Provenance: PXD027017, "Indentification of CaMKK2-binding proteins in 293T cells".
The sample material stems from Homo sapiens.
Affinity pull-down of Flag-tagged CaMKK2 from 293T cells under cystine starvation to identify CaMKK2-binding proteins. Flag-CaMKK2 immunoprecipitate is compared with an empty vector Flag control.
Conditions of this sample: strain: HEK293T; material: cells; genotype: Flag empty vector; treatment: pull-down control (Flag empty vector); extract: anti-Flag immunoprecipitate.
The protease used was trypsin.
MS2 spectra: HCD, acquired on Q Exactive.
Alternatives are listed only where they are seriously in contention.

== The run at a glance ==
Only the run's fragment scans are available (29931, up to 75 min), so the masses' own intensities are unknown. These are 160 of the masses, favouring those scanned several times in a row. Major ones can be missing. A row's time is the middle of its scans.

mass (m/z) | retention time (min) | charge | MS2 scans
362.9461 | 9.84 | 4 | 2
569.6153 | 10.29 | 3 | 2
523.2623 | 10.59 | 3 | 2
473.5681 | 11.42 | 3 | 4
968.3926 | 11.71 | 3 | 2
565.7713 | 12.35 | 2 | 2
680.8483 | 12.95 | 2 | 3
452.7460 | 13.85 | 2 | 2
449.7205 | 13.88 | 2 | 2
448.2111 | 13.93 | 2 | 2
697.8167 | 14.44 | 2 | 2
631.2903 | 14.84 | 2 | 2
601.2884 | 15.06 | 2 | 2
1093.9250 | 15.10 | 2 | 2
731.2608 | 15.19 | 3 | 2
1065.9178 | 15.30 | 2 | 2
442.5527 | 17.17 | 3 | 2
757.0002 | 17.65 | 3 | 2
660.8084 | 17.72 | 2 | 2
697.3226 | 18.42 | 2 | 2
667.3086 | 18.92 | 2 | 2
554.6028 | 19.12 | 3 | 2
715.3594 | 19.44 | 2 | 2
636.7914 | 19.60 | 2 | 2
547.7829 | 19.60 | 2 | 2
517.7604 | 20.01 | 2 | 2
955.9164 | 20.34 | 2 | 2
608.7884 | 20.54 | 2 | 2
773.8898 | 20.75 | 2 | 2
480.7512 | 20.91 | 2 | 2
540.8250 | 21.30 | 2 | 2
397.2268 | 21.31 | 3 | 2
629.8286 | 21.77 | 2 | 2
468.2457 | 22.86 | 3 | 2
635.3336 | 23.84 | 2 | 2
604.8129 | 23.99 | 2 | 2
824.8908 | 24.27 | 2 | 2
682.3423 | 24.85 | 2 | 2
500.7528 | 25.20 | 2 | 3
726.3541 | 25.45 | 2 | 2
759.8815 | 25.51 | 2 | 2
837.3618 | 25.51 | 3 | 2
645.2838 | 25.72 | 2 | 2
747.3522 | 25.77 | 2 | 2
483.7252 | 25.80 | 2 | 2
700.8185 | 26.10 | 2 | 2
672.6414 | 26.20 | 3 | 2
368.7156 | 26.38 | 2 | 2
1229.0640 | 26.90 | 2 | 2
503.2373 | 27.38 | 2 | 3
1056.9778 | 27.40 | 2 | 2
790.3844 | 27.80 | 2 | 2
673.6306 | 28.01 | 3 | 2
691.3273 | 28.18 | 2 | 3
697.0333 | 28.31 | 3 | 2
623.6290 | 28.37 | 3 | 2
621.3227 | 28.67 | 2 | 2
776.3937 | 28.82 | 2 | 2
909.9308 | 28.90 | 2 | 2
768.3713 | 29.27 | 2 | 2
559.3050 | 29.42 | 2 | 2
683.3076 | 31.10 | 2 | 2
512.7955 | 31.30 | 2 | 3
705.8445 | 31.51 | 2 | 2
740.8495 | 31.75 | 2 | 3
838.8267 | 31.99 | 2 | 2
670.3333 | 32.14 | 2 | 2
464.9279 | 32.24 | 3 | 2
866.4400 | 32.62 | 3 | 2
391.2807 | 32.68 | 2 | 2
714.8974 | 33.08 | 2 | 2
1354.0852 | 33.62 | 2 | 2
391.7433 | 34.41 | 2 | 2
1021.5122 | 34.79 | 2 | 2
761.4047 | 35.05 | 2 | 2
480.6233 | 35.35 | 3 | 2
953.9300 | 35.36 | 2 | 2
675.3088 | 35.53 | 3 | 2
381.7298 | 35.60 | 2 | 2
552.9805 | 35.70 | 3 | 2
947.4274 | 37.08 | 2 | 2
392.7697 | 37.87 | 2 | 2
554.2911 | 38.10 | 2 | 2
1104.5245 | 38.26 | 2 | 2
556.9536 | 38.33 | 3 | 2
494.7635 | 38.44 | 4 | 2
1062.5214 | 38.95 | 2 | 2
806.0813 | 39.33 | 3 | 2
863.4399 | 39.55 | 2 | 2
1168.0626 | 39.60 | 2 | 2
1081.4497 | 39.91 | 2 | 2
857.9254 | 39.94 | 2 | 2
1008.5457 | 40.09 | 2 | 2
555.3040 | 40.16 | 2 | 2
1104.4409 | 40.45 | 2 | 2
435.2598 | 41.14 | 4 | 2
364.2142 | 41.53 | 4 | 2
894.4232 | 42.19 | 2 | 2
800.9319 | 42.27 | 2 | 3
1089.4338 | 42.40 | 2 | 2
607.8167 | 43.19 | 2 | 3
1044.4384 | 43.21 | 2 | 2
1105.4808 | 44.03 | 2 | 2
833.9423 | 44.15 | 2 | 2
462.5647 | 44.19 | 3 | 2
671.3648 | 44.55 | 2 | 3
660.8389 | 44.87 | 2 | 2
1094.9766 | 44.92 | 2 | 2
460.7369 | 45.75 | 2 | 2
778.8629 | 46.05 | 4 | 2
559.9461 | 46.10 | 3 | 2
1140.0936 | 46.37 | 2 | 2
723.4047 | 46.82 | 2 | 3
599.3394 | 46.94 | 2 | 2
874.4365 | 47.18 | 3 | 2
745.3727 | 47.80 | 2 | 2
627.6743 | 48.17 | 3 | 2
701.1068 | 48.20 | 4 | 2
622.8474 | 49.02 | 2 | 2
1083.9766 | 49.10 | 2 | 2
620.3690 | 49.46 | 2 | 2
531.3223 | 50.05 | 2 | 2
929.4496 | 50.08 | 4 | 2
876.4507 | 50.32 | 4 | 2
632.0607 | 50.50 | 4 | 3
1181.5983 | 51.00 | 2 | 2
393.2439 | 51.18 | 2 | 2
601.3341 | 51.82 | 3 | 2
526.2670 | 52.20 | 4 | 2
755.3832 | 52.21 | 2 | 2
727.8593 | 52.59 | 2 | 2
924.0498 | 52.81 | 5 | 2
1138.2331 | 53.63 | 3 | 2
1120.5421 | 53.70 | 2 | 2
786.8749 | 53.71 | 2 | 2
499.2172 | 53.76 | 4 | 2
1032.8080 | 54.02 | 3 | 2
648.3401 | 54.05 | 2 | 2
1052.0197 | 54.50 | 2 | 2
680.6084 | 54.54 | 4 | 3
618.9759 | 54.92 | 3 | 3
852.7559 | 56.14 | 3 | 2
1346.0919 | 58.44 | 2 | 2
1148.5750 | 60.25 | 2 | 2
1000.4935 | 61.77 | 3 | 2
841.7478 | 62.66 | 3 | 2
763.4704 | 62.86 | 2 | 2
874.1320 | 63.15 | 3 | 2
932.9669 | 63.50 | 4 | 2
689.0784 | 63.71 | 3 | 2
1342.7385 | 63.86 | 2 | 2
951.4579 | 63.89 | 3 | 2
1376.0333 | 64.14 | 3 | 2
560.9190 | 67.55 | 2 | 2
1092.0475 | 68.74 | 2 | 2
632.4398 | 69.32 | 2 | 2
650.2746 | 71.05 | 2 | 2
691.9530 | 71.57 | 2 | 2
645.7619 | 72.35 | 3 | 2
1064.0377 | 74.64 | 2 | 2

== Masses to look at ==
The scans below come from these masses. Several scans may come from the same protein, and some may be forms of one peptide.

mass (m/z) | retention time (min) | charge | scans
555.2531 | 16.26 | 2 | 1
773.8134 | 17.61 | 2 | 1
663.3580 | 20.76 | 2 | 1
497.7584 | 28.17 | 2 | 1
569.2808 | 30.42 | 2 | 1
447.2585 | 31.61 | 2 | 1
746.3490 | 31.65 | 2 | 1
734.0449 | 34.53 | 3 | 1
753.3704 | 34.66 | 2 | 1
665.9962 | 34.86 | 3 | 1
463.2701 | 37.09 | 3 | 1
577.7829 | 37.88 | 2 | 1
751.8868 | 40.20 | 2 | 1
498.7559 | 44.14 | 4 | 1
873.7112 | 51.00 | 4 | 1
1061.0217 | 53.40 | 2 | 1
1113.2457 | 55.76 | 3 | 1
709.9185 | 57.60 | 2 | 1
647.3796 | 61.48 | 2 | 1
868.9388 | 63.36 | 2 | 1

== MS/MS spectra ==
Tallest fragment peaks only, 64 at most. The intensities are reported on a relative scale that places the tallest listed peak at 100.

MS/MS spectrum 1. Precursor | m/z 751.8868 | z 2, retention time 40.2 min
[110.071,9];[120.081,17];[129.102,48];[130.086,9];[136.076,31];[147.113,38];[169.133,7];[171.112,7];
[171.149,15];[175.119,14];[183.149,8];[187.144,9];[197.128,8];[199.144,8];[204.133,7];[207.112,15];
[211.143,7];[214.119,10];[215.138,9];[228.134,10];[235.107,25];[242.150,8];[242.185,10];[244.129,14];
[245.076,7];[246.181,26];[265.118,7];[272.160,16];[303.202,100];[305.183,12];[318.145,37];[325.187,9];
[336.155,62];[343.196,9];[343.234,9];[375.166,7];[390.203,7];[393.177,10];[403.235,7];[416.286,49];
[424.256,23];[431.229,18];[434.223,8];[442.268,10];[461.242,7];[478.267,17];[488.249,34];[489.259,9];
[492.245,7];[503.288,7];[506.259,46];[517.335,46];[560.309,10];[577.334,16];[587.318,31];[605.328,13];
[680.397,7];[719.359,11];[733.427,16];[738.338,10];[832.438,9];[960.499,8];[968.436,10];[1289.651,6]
Peaks accounted for: 147.113 [y1+ +K], 204.133 [y2+ +G], 305.183 [y3+ +T], 434.223 [y4+ +E], 719.359 [y6+ +D(cam)L], 832.438 [y7+ +I], 960.499 [y8+ +Q], 1289.651 [y11+ +DTI], 214.119 [b2+ +VN], 129.102 [y1-H2O+], 130.086 [y1-NH3+]
First choice: VNDTIQID(cam)LETGK
Conf.: 35%
Other candidates: nothing close
Source protein: Small ribosomal subunit protein eS4, X isoform (RPS4X, P62701), if the peptide is right

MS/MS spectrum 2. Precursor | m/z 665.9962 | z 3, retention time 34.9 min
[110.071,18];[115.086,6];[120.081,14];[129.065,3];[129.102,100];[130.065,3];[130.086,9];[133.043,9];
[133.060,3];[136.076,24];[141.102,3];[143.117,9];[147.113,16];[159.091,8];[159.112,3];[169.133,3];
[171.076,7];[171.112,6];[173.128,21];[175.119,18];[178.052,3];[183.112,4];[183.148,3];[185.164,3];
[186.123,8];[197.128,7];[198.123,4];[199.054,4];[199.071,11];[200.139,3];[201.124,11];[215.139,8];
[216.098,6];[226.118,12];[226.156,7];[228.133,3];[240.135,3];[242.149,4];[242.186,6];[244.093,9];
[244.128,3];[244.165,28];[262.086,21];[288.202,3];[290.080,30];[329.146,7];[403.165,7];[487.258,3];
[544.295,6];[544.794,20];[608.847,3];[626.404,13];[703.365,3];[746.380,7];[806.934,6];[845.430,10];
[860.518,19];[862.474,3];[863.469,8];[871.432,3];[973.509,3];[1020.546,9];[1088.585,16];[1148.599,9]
Peaks accounted for: 175.119 [y1+ +R], 288.202 [y2+ +L], 626.404 [y5+ +PQI], 860.518 [y7+ +PH], 1020.546 [y8+ +C(cam)], 1148.599 [y9+ +Q], 703.365 [y12++ +SAV], 290.080 [b2+ +C(cam)E], 403.165 [b3+ +L], 845.430 [y15-NH3++], 133.043 [a1+], 262.086 [a2+], 110.071 [Imm-H]
First choice: C(cam)ELSTSAVQC(cam)PHPQILR
Conf.: 99%
Other candidates: nothing close
Source protein: Complement receptor type 2 (CR2, P20023)

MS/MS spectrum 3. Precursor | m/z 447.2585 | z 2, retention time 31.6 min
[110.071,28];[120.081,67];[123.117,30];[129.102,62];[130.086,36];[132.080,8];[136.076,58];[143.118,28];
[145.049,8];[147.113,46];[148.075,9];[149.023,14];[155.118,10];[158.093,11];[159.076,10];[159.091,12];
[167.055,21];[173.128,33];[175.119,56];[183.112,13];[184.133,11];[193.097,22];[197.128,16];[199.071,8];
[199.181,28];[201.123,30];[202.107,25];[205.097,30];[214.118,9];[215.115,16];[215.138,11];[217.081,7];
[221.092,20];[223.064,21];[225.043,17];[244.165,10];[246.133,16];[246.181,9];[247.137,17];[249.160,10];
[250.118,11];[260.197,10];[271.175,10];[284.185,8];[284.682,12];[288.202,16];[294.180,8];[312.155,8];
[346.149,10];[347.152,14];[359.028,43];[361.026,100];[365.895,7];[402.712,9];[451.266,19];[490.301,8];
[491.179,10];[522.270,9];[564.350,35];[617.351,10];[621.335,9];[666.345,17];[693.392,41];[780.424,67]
Peaks accounted for: 175.119 [y1+ +R], 288.202 [y2+ +L], 451.266 [y3+ +Y], 564.350 [y4+ +L], 693.392 [y5+ +E], 780.424 [y6+ +S], 201.123 [b2+ +LS], 158.093 [y1-NH3+], 271.175 [y2-NH3+], 183.112 [b2-H2O+], 312.155 [b3-H2O+], 173.128 [a2+], 136.076 [Imm-Y]
First choice: LSELYLR
Conf.: 99%
Other candidates: nothing close
Source protein: Cilia- and flagella-associated protein 410 (CFAP410, O43822)

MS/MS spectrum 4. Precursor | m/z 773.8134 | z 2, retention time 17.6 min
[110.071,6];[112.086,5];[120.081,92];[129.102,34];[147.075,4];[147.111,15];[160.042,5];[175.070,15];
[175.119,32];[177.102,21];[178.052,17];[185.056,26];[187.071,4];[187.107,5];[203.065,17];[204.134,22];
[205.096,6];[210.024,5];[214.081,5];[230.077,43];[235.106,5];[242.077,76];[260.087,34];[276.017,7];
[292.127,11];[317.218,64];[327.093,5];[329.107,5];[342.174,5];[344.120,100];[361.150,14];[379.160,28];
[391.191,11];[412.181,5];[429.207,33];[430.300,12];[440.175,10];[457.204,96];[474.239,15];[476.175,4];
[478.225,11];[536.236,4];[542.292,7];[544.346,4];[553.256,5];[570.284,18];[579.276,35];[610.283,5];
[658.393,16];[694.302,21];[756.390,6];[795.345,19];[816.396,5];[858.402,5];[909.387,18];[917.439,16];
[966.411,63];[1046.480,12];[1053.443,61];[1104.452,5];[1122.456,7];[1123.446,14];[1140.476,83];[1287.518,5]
Peaks accounted for: 175.119 [y1+ +R], 391.191 [y3+ +SE], 478.225 [y4+ +S], 579.276 [y5+ +T], 694.302 [y6+ +D], 795.345 [y7+ +T], 909.387 [y8+ +N], 966.411 [y9+ +G], 1053.443 [y10+ +S], 1140.476 [y11+ +S], 203.065 [b2+ +DS], 260.087 [b3+ +G], 1122.456 [y11-H2O+], 1123.446 [y11-NH3+], 185.056 [b2-H2O+], 242.077 [b3-H2O+], 476.175 [b5-H2O+], 175.070 [a2+], 177.102 [internal GF-CO], 205.096 [internal GF], 235.106 [internal FS], 292.127 [internal SGF], 379.160 [internal SGFS], 112.086 [Imm-R-NH3], 120.081 [Imm-F]
First choice: DSGFSSGNTDTSSER
Conf.: 99%
Other candidates: nothing close
Source protein: Mitogen-activated protein kinase kinase kinase 20 (MAP3K20, Q9NYL2)

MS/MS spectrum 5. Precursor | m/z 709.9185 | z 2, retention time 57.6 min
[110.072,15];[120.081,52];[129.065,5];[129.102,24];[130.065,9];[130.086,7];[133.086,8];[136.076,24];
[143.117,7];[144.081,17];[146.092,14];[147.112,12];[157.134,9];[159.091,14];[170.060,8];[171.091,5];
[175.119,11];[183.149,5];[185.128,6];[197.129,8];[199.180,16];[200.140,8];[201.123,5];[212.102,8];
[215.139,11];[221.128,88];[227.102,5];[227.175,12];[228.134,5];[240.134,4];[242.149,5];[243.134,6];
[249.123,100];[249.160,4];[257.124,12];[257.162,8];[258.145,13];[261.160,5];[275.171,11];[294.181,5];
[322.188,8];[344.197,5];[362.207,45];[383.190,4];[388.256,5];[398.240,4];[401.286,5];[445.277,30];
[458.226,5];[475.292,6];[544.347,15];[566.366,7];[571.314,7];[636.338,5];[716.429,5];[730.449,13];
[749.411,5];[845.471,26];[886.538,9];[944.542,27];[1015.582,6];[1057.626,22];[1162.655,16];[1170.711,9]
Peaks accounted for: 147.112 [y1+ +K], 275.171 [y2+ +Q], 388.256 [y3+ +I], 445.277 [y4+ +G], 544.347 [y5+ +V], 730.449 [y7+ +SV], 845.471 [y8+ +D], 944.542 [y9+ +V], 1057.626 [y10+ +L], 1170.711 [y11+ +L], 249.123 [b2+ +TF], 362.207 [b3+ +L], 475.292 [b4+ +L], 129.102 [y1-H2O+], 130.086 [y1-NH3+], 257.162 [y2-H2O+], 258.145 [y2-NH3+], 344.197 [b3-H2O+], 221.128 [a2+], 199.180 [internal LL-CO], 227.175 [internal LL], 242.149 [internal IQ], 261.160 [internal FL], 398.240 [internal VGIQ], 120.081 [Imm-F]
First choice: TFLLVDSVVGIQK
Conf.: 99%
Other candidates: nothing close
Source protein: GTP-binding protein 8 (GTPBP8, Q8N3Z3)

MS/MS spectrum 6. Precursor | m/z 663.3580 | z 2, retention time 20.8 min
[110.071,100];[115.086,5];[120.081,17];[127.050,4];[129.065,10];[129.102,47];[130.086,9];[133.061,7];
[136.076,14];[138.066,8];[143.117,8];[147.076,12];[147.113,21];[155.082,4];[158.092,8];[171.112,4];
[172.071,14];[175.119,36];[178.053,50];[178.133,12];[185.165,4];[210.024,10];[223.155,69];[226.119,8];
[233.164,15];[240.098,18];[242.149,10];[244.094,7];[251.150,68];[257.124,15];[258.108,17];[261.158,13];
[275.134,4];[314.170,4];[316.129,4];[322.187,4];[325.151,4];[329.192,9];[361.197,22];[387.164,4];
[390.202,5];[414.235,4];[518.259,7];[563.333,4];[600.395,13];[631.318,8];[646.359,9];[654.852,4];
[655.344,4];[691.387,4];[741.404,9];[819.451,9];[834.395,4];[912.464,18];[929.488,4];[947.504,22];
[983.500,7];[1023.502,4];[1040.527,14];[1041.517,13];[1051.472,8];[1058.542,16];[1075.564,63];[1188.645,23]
Peaks accounted for: 175.119 [y1+ +R], 563.333 [y4+ +FLQ], 691.387 [y5+ +Q], 819.451 [y6+ +Q], 947.504 [y7+ +Q], 1075.564 [y8+ +Q], 1188.645 [y9+ +L], 251.150 [b2+ +HL], 158.092 [y1-NH3+], 1058.542 [y8-NH3+], 361.197 [b3-H2O+], 223.155 [a2+], 233.164 [internal FL-CO], 242.149 [internal LQ], 257.124 [internal QQ], 261.158 [internal FL], 110.071 [Imm-H], 120.081 [Imm-F]
First choice: HLQQQQFLQR
Conf.: 99%
Other candidates: nothing close
Source protein: Mastermind-like protein 1 (MAML1, Q92585)

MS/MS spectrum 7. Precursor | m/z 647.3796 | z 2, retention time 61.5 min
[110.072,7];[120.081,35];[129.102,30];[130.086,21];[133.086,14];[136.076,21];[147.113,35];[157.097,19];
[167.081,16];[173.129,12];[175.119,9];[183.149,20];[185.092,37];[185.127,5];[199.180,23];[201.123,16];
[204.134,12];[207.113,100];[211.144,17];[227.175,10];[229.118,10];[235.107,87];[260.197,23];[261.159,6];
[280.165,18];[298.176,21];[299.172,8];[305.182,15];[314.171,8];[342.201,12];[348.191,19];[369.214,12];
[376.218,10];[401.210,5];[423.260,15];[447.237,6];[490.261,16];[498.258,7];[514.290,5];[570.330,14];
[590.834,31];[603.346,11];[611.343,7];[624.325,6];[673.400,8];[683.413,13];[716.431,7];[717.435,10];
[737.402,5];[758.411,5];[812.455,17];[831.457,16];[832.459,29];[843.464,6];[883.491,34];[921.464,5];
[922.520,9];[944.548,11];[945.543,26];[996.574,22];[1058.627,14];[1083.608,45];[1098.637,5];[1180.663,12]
Peaks accounted for: 147.113 [y1+ +K], 260.197 [y2+ +L], 423.260 [y3+ +Y], 570.330 [y4+ +F], 683.413 [y5+ +L], 812.455 [y6+ +E], 883.491 [y7+ +A], 996.574 [y8+ +L], 1083.608 [y9+ +S], 1180.663 [y10+ +P], 590.834 [y10++], 211.144 [b2+ +IP], 298.176 [b3+ +S], 611.343 [b6+ +LAE], 129.102 [y1-H2O+], 130.086 [y1-NH3+], 280.165 [b3-H2O+], 183.149 [a2+], 314.171 [internal LAE], 369.214 [internal PSLA], 498.258 [internal PSLAE], 120.081 [Imm-F], 136.076 [Imm-Y]
First choice: IPSLAELFYLK
Conf.: 99%
Other candidates: nothing close
Source protein: Cilia- and flagella-associated protein 410 (CFAP410, O43822)

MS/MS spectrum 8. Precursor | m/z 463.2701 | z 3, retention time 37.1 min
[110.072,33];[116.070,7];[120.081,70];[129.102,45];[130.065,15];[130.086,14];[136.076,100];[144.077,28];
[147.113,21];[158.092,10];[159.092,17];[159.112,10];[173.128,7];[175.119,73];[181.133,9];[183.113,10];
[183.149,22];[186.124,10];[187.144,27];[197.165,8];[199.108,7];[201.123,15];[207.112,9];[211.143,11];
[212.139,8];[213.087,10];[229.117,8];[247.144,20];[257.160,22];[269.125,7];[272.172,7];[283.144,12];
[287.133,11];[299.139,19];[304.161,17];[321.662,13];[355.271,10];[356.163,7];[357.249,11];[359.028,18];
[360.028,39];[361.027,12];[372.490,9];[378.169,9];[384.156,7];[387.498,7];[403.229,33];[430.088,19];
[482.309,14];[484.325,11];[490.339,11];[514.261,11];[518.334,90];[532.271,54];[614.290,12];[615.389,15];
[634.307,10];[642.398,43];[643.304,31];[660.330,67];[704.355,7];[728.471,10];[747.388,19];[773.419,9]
Peaks accounted for: 175.119 [y1+ +R], 304.161 [y2+ +E], 403.229 [y3+ +V], 532.271 [y4+ +E], 660.330 [y5+ +Q], 773.419 [y6+ +L], 355.271 [b3+ +KLL], 518.334 [b4+ +Y], 615.389 [b5+ +P], 728.471 [b6+ +L], 158.092 [y1-NH3+], 287.133 [y2-NH3+], 514.261 [y4-H2O+], 643.304 [y5-NH3+], 321.662 [y5-H2O++], 490.339 [a4+], 183.149 [internal PL-CO], 201.123 [internal EV-CO], 211.143 [internal PL], 229.117 [internal EV], 136.076 [Imm-Y]
First choice: KLLYPLQEVER
Conf.: 99%
Other candidates: nothing close
Source protein: GTP-binding protein 8 (GTPBP8, Q8N3Z3)

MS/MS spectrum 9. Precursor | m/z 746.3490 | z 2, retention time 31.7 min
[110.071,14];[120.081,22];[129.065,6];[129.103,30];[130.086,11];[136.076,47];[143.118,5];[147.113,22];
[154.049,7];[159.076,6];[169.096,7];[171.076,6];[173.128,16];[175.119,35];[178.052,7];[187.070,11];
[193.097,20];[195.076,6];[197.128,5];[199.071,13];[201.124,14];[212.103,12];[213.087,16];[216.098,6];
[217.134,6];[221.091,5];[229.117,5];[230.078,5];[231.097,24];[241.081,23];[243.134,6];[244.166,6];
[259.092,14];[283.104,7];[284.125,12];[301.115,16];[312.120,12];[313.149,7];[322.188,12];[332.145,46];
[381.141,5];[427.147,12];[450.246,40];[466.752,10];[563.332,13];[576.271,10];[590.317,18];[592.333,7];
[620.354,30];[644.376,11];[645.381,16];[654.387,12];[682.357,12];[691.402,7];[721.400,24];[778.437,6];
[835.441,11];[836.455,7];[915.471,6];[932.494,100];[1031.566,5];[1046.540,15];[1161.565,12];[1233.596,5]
Peaks accounted for: 175.119 [y1+ +R], 322.188 [y2+ +F], 450.246 [y4+ +GA], 563.332 [y5+ +I], 620.354 [y6+ +G], 721.400 [y7+ +T], 835.441 [y8+ +N], 932.494 [y9+ +P], 466.752 [y9++], 1046.540 [y10+ +N], 1161.565 [y11+ +D], 259.092 [b2+ +EE], 915.471 [y9-NH3+], 241.081 [b2-H2O+], 312.120 [b3-H2O+], 427.147 [b4-H2O+], 231.097 [a2+], 129.065 [internal GA], 159.076 [internal TG], 187.070 [internal AD], 212.103 [internal NP], 216.098 [internal NT], 230.078 [internal DN], 301.115 [internal ADN], 313.149 [internal PNT], 120.081 [Imm-F]
First choice: EEADNPNTGIGAFR selected as M+1
Conf.: 99%
Other candidates: nothing close
Source protein: LIX1-like protein (LIX1L, Q8IVB5)

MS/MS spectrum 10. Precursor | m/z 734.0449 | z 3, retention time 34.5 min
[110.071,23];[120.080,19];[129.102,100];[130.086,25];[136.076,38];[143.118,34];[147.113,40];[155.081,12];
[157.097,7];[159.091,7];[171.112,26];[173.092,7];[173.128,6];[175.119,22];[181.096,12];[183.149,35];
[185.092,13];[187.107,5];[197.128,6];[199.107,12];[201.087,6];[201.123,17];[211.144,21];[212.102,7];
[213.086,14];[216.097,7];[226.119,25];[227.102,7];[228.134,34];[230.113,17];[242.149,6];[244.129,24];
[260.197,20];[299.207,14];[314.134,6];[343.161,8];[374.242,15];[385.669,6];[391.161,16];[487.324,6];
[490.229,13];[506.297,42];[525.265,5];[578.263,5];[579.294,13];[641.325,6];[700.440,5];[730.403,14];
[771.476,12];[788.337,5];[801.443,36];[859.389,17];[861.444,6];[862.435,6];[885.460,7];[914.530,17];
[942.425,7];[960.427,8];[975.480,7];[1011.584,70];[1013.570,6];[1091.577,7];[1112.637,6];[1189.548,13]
Peaks accounted for: 147.113 [y1+ +K], 260.197 [y2+ +I], 374.242 [y3+ +N], 487.324 [y4+ +I], 730.403 [y6+ +QD], 801.443 [y7+ +A], 914.530 [y8+ +L], 1011.584 [y9+ +P], 506.297 [y9++], 1112.637 [y10+ +T], 244.129 [b2+ +KD], 788.337 [b8+], 859.389 [b9+ +A], 960.427 [b10+ +T], 1189.548 [b12+ +QT], 129.102 [y1-H2O+], 130.086 [y1-NH3+], 226.119 [b2-H2O+], 227.102 [b2-NH3+], 314.134 [b6-NH3++], 385.669 [b8-H2O++], 942.425 [b10-H2O+], 216.097 [internal GSA], 343.161 [internal DIN], 525.265 [internal PLAQD]
First choice: KDPESSGSATQTPLAQDINIK
Conf.: 99%
Other candidates: nothing close
Source protein: Mastermind-like protein 1 (MAML1, Q92585)

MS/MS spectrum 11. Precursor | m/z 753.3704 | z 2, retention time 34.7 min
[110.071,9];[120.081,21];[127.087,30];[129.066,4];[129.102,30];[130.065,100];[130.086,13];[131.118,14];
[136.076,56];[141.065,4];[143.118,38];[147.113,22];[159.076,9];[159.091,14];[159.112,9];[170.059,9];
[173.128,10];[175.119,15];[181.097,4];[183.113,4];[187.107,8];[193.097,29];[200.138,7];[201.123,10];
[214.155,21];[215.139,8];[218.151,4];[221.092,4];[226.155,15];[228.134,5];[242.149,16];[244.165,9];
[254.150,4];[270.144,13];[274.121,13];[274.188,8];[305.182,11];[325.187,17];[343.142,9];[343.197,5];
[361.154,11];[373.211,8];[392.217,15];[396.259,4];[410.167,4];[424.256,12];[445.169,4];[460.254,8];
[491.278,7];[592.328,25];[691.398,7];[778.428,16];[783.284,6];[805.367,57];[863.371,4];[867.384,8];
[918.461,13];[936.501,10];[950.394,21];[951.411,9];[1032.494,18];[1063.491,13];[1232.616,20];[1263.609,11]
Peaks accounted for: 175.119 [y1+ +R], 805.367 [y7+], 918.461 [y8+ +L], 1032.494 [y9+ +N], 1232.616 [y11+ +SL], 274.121 [b2+ +IC(cam)], 361.154 [b3+ +S], 343.142 [b3-H2O+]
First choice: IC(cam)SLNLPSEESTR
Conf.: 99%
Other candidates: nothing close
Source protein: DNA repair and recombination protein RAD54B (RAD54B, Q9Y620)

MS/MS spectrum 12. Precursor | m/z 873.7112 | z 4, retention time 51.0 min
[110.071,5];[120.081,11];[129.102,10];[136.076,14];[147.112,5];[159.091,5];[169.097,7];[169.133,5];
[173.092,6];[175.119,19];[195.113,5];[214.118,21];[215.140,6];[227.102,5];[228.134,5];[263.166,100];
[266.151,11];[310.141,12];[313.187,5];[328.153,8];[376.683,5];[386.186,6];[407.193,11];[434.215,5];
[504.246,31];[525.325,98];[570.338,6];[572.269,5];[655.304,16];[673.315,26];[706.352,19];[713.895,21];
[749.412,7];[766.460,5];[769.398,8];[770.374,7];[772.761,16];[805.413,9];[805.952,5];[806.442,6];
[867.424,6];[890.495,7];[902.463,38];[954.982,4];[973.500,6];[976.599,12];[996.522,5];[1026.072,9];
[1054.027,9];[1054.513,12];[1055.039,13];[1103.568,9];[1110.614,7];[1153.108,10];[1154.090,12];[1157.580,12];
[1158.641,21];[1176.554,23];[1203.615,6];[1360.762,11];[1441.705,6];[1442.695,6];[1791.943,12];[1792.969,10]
Peaks accounted for: 175.119 [y1+ +R], 525.325 [y4+ +PPR], 263.166 [y4++], 713.895 [y13++], 749.412 [y14++ +A], 805.952 [y15++ +L], 1026.072 [y19++], 1158.641 [y22++ +PPA], 772.761 [y22+++], 572.269 [b5+], 673.315 [b6+ +T], 770.374 [b7+ +P], 867.424 [b8+ +P], 434.215 [b8++], 1176.554 [b11+ +PPD], 1441.705 [b14+ +PPA], 120.081 [b2-H2O++], 655.304 [b6-H2O+], 328.153 [b6-H2O++], 376.683 [b7-H2O++], 169.097 [internal PA], 195.113 [internal PP], 215.140 [internal TL], 227.102 [internal PE], 266.151 [internal PPA], 310.141 [internal PPD], 407.193 [internal PPPD], 504.246 [internal PPPPD]
First choice: KQDAETPPPPDPPAPETLLAPPPLPSTPDPPRR
Conf.: 90%
Other candidates: nothing close
Source protein: Proline and serine-rich protein 2 (PROSER2, Q86WR7)

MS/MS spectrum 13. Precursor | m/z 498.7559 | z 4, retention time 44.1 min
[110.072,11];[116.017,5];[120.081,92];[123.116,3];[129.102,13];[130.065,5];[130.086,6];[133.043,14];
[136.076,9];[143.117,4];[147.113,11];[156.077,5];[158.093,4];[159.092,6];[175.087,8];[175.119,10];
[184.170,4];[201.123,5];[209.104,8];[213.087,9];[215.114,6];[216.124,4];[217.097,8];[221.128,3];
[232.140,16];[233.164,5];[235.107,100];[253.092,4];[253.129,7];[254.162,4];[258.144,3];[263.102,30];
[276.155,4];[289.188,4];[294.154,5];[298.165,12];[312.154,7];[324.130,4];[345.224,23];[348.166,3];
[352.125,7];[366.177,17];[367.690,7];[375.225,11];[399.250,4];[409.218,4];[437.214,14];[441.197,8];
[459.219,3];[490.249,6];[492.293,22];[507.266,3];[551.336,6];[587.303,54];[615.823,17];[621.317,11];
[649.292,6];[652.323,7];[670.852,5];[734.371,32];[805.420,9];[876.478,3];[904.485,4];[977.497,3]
Peaks accounted for: 175.119 [y1+ +R], 232.140 [y2+ +G], 345.224 [y3+ +I], 492.293 [y4+ +F], 652.323 [y5+ +C(cam)], 615.823 [y10++], 366.177 [b3+ +IDH], 437.214 [b4+ +A], 649.292 [b6+ +PD], 621.317 [b11++], 670.852 [b12++ +V], 158.093 [y1-NH3+], 215.114 [y2-NH3+], 734.371 [y6-NH3+], 367.690 [y6-NH3++], 348.166 [b3-H2O+], 201.123 [a2+], 409.218 [a4+], 209.104 [internal HA], 213.087 [internal PD], 253.092 [internal DH], 254.162 [internal PR], 324.130 [internal DHA], 110.072 [Imm-H], 120.081 [Imm-F], 133.043 [Imm-C(cam)]
First choice: IDHAPDLPRPEVC(cam)FIGR
Conf.: 90%
Other candidates: nothing close
Source protein: GTP-binding protein 8 (GTPBP8, Q8N3Z3)

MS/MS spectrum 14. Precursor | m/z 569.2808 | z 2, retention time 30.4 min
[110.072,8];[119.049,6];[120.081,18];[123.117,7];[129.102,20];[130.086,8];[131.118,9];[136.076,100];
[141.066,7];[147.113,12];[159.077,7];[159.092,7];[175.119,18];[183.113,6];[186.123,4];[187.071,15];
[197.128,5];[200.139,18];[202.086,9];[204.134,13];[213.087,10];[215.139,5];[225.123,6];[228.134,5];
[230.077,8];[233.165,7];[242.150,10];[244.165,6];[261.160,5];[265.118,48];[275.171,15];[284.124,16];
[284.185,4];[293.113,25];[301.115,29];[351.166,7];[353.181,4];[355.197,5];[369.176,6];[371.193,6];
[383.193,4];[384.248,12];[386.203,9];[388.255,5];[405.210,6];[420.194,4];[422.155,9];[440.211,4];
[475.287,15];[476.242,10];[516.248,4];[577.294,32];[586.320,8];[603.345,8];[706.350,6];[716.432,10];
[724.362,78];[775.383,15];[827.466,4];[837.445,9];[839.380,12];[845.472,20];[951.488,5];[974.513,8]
Peaks accounted for: 175.119 [y1+ +R], 405.210 [y3+ +TE], 476.242 [y4+ +A], 577.294 [y5+ +T], 724.362 [y6+ +F], 837.445 [y7+ +I], 951.488 [y8+ +N], 187.071 [b2+ +AD], 301.115 [b3+ +N], 706.350 [y6-H2O+], 159.077 [a2+], 120.081 [Imm-F]
First choice: ADNIFTATER
Conf.: 99%
Other candidates: nothing close
Source protein: GTP-binding protein 8 (GTPBP8, Q8N3Z3)

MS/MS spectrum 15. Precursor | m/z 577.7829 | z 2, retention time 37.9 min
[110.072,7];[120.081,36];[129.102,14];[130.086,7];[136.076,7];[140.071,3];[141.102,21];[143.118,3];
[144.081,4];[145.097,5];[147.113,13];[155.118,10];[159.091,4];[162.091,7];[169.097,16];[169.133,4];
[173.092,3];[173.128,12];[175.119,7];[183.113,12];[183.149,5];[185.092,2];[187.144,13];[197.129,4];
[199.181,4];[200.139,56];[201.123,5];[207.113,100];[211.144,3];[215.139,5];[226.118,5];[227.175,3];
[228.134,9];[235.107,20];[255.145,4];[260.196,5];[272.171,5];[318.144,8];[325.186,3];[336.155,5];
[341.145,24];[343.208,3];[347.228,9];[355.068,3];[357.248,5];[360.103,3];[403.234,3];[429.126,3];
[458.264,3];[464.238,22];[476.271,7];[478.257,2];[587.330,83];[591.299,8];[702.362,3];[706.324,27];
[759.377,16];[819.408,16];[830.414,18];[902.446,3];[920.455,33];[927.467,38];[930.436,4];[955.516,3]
Peaks accounted for: 147.113 [y1+ +K], 260.196 [y2+ +L], 347.228 [y3+ +S], 476.271 [y4+ +E], 591.299 [y5+ +D], 706.324 [y6+ +D], 819.408 [y7+ +L], 920.455 [y8+ +T], 235.107 [b2+ +SF], 336.155 [b3+ +T], 129.102 [y1-H2O+], 130.086 [y1-NH3+], 458.264 [y4-H2O+], 902.446 [y8-H2O+], 318.144 [b3-H2O+], 207.113 [a2+], 360.103 [internal DDE], 120.081 [Imm-F]
First choice: SFTLDDESLK
Conf.: 99%
Other candidates: nothing close
Source protein: Proline and serine-rich protein 2 (PROSER2, Q86WR7)

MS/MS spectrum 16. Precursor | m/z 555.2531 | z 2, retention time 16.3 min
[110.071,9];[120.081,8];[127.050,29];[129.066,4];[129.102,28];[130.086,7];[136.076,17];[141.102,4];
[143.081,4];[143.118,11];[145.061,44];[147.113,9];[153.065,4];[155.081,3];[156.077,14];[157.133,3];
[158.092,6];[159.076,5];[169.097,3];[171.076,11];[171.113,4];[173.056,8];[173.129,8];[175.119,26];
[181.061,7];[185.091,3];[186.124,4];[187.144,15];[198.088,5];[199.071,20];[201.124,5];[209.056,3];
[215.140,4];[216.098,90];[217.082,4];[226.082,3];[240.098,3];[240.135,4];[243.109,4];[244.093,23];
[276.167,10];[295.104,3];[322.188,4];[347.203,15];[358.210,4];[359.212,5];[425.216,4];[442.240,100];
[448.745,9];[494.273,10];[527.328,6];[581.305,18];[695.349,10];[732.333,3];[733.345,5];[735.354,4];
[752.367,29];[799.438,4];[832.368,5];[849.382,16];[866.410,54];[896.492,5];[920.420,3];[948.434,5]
Peaks accounted for: 175.119 [y1+ +R], 276.167 [y2+ +T], 347.203 [y3+ +A], 494.273 [y4+ +F], 581.305 [y5+ +S], 695.349 [y6+ +N], 752.367 [y7+ +G], 866.410 [y8+ +N], 173.056 [b1+ +(cam)-D], 244.093 [b2+ +A], 158.092 [y1-NH3+], 849.382 [y8-NH3+], 920.420 [y9-NH3+], 226.082 [b2-H2O+], 145.061 [a1+], 216.098 [a2+], 243.109 [internal ANG], 120.081 [Imm-F]
First choice: (cam)-DANGNSFATR
Conf.: 65%
Other candidates: D(cam)ANGNSFATR [25%]
Source protein: Small ribosomal subunit protein eS4, X isoform (RPS4X, P62701) (or a close relative)

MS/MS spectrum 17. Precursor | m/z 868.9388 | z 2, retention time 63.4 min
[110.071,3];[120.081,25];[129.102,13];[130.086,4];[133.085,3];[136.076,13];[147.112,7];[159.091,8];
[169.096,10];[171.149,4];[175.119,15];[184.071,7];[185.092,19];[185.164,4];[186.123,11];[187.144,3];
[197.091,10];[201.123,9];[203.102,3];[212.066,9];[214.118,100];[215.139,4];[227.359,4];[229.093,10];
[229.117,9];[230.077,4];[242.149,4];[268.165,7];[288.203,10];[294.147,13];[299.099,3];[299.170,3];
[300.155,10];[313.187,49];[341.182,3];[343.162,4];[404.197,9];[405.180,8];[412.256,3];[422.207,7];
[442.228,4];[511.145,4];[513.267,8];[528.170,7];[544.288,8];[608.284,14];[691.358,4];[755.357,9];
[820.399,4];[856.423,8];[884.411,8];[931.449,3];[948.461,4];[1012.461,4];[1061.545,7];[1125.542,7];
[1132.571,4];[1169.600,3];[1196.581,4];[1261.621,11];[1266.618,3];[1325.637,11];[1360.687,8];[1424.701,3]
Peaks accounted for: 147.112 [y1+ +K], 294.147 [y2+ +M(ox)], 422.207 [y3+ +Q], 608.284 [y4+ +W], 755.357 [y5+ +F], 884.411 [y6+ +E], 1012.461 [y7+ +Q], 1125.542 [y8+ +L], 1196.581 [y9+ +A], 1325.637 [y10+ +E], 1424.701 [y11+ +V], 214.118 [b2+ +VN], 313.187 [b3+ +V], 412.256 [b4+ +V], 129.102 [y1-H2O+], 130.086 [y1-NH3+], 404.197 [y3-H2O+], 405.180 [y3-NH3+], 544.288 [y4-CH4SO+], 691.358 [y5-CH4SO+], 820.399 [y6-CH4SO+], 948.461 [y7-CH4SO+], 1061.545 [y8-CH4SO+], 1261.621 [y10-CH4SO+], 1360.687 [y11-CH4SO+], 197.091 [b2-NH3+], 186.123 [a2+], 201.123 [internal VE-CO], 229.117 [internal VE], 242.149 [internal LQ], 300.155 [internal VEA], 442.228 [internal NVVE], 120.081 [Imm-F], 159.091 [Imm-W]
First choice: VNVVEALQEFWQM(ox)K
Conf.: 99%
Other candidates: nothing close
Source protein: LIX1-like protein (LIX1L, Q8IVB5)

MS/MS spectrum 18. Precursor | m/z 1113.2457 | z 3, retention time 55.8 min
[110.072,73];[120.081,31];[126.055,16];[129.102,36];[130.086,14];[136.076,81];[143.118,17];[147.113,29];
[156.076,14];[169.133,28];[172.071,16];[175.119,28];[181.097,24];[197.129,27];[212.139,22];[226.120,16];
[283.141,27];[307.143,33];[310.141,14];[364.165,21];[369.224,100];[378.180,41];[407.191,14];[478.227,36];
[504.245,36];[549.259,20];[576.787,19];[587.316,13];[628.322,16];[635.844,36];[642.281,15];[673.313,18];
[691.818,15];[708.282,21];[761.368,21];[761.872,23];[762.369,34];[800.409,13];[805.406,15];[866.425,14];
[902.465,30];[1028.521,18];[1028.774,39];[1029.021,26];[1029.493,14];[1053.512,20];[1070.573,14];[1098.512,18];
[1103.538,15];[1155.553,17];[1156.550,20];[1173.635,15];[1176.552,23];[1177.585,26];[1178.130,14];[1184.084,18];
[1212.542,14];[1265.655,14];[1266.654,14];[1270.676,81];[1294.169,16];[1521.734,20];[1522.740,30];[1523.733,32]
Peaks accounted for: 175.119 [y1+ +R], 369.224 [y3+ +PP], 1173.635 [y11+], 587.316 [y11++], 1270.676 [y12+ +P], 635.844 [y12++], 673.313 [b6+], 1176.552 [b11+], 120.081 [b2-H2O++], 1521.734 [b15-NH3+], 761.368 [b15-NH3++], 310.141 [internal PPD], 407.191 [internal PPPD], 478.227 [internal PDPPA], 504.245 [internal PPPPD], 761.872 [b15-NH3++ M+1], 762.369 [b15-NH3++ M+2], 1522.740 [b15-NH3+ M+1], 1523.733 [b15-NH3+ M+2]
First choice: KQDAETPPPPDPPAPETLLAPPPLPSTPDPPR selected as M+2
Conf.: 60%
Other candidates: nothing close
Source protein: Proline and serine-rich protein 2 (PROSER2, Q86WR7), if the peptide is right

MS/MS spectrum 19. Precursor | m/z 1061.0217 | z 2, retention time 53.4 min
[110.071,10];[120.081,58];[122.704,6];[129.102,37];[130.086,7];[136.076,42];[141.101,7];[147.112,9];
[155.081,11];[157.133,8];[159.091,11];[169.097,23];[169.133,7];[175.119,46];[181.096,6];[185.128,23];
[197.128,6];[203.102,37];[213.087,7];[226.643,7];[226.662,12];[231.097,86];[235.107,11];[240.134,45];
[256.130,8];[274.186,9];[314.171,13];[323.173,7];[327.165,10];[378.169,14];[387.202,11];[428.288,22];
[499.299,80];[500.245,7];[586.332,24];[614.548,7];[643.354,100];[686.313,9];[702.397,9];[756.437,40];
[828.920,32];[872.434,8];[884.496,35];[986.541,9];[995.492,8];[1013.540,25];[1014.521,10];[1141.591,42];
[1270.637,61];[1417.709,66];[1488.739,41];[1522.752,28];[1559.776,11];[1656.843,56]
Peaks accounted for: 175.119 [y1+ +R], 274.186 [y2+ +V], 499.299 [y4+ +PQ], 586.332 [y5+ +S], 643.354 [y6+ +G], 756.437 [y7+ +L], 884.496 [y8+ +Q], 1013.540 [y9+ +E], 1141.591 [y10+ +Q], 1270.637 [y11+ +E], 1417.709 [y12+ +F], 1488.739 [y13+ +A], 1559.776 [y14+ +A], 1656.843 [y15+ +P], 828.920 [y15++], 872.434 [y16++ +S], 231.097 [b2+ +TE], 378.169 [b3+ +F], 213.087 [b2-H2O+], 686.313 [b7-H2O+], 203.102 [a2+], 141.101 [internal PA-CO], 169.097 [internal PA], 235.107 [internal FS], 240.134 [internal PAA], 256.130 [internal SPA], 327.165 [internal SPAA], 387.202 [internal PAAF], 120.081 [Imm-F]
First choice: TEFSPAAFEQEQLGSPQVR
Conf.: 99%
Other candidates: nothing close
Source protein: Mastermind-like protein 1 (MAML1, Q92585)

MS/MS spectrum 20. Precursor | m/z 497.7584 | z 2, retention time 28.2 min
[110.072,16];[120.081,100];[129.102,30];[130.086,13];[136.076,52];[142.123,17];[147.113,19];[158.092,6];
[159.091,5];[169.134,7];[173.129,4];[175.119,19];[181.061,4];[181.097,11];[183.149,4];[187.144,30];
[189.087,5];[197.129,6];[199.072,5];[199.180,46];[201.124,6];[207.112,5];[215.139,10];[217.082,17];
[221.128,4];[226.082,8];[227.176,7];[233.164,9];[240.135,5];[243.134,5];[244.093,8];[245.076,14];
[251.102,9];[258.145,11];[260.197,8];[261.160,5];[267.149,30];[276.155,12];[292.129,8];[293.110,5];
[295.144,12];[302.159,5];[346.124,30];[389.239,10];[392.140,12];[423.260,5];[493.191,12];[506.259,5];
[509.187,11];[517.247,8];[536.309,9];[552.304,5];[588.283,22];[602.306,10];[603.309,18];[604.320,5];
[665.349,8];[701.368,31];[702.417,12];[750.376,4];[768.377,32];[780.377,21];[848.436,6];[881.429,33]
Peaks accounted for: 147.113 [y1+ +K], 276.155 [y2+ +E], 389.239 [y3+ +I], 536.309 [y4+ +F], 665.349 [y5+ +E], 780.377 [y6+ +D], 881.429 [y7+ +T], 215.139 [b2+ +IT], 129.102 [y1-H2O+], 130.086 [y1-NH3+], 258.145 [y2-H2O+], 197.129 [b2-H2O+], 187.144 [a2+], 346.124 [internal TDE], 493.191 [internal TDEF], 120.081 [Imm-F]
First choice: ITDEFIEK
Conf.: 99%
Other candidates: nothing close
Source protein: LIX1-like protein (LIX1L, Q8IVB5)

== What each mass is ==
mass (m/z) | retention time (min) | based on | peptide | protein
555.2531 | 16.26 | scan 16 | (cam)-DANGNSFATR (site uncertain) | RPS4X (or a close relative)
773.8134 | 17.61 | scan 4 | DSGFSSGNTDTSSER | MAP3K20
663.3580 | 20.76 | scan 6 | HLQQQQFLQR | MAML1
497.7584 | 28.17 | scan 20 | ITDEFIEK | LIX1L
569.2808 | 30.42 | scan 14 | ADNIFTATER | GTPBP8
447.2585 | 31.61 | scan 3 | LSELYLR | CFAP410
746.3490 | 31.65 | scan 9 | EEADNPNTGIGAFR selected as M+1 | LIX1L
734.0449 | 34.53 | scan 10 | KDPESSGSATQTPLAQDINIK | MAML1
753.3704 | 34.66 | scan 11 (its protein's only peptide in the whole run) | IC(cam)SLNLPSEESTR | RAD54B (rests on one peptide)
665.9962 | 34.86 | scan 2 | C(cam)ELSTSAVQC(cam)PHPQILR | CR2
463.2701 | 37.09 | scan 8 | KLLYPLQEVER | GTPBP8
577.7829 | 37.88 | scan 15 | SFTLDDESLK | PROSER2
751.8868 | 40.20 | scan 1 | VNDTIQID(cam)LETGK (only a guess) | RPS4X, if the peptide is right
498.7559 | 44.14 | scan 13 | IDHAPDLPRPEVC(cam)FIGR | GTPBP8
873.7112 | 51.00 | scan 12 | KQDAETPPPPDPPAPETLLAPPPLPSTPDPPRR | PROSER2
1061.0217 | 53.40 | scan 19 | TEFSPAAFEQEQLGSPQVR | MAML1
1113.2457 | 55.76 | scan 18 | KQDAETPPPPDPPAPETLLAPPPLPSTPDPPR selected as M+2 (uncertain) | PROSER2, if the peptide is right
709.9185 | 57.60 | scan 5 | TFLLVDSVVGIQK | GTPBP8
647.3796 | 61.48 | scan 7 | IPSLAELFYLK | CFAP410
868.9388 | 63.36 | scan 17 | VNVVEALQEFWQM(ox)K | LIX1L

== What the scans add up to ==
- Scans 3 and 7: 2 peptides of Cilia- and flagella-associated protein 410 (CFAP410, O43822). These scans cover residues 64-70 and 74-84 of its 256 residues.
- Scans 5, 8, 13 and 14: 4 peptides of GTP-binding protein 8 (GTPBP8, Q8N3Z3). These scans cover residues 46-56, 81-90, 102-118 and 193-205 of its 284 residues.
- Scans 6, 10 and 19: 3 peptides of Mastermind-like protein 1 (MAML1, Q92585). These scans cover residues 279-318 and 640-649 of its 1016 residues.
- Scans 9, 17 and 20: 3 peptides of LIX1-like protein (LIX1L, Q8IVB5). These scans cover residues 98-111, 182-189 and 203-216 of its 337 residues.
- Scans 12 and 15: 2 peptides of Proline and serine-rich protein 2 (PROSER2, Q86WR7). These scans cover residues 43-52 and 141-173 of its 435 residues. Scan 18 may belong here too.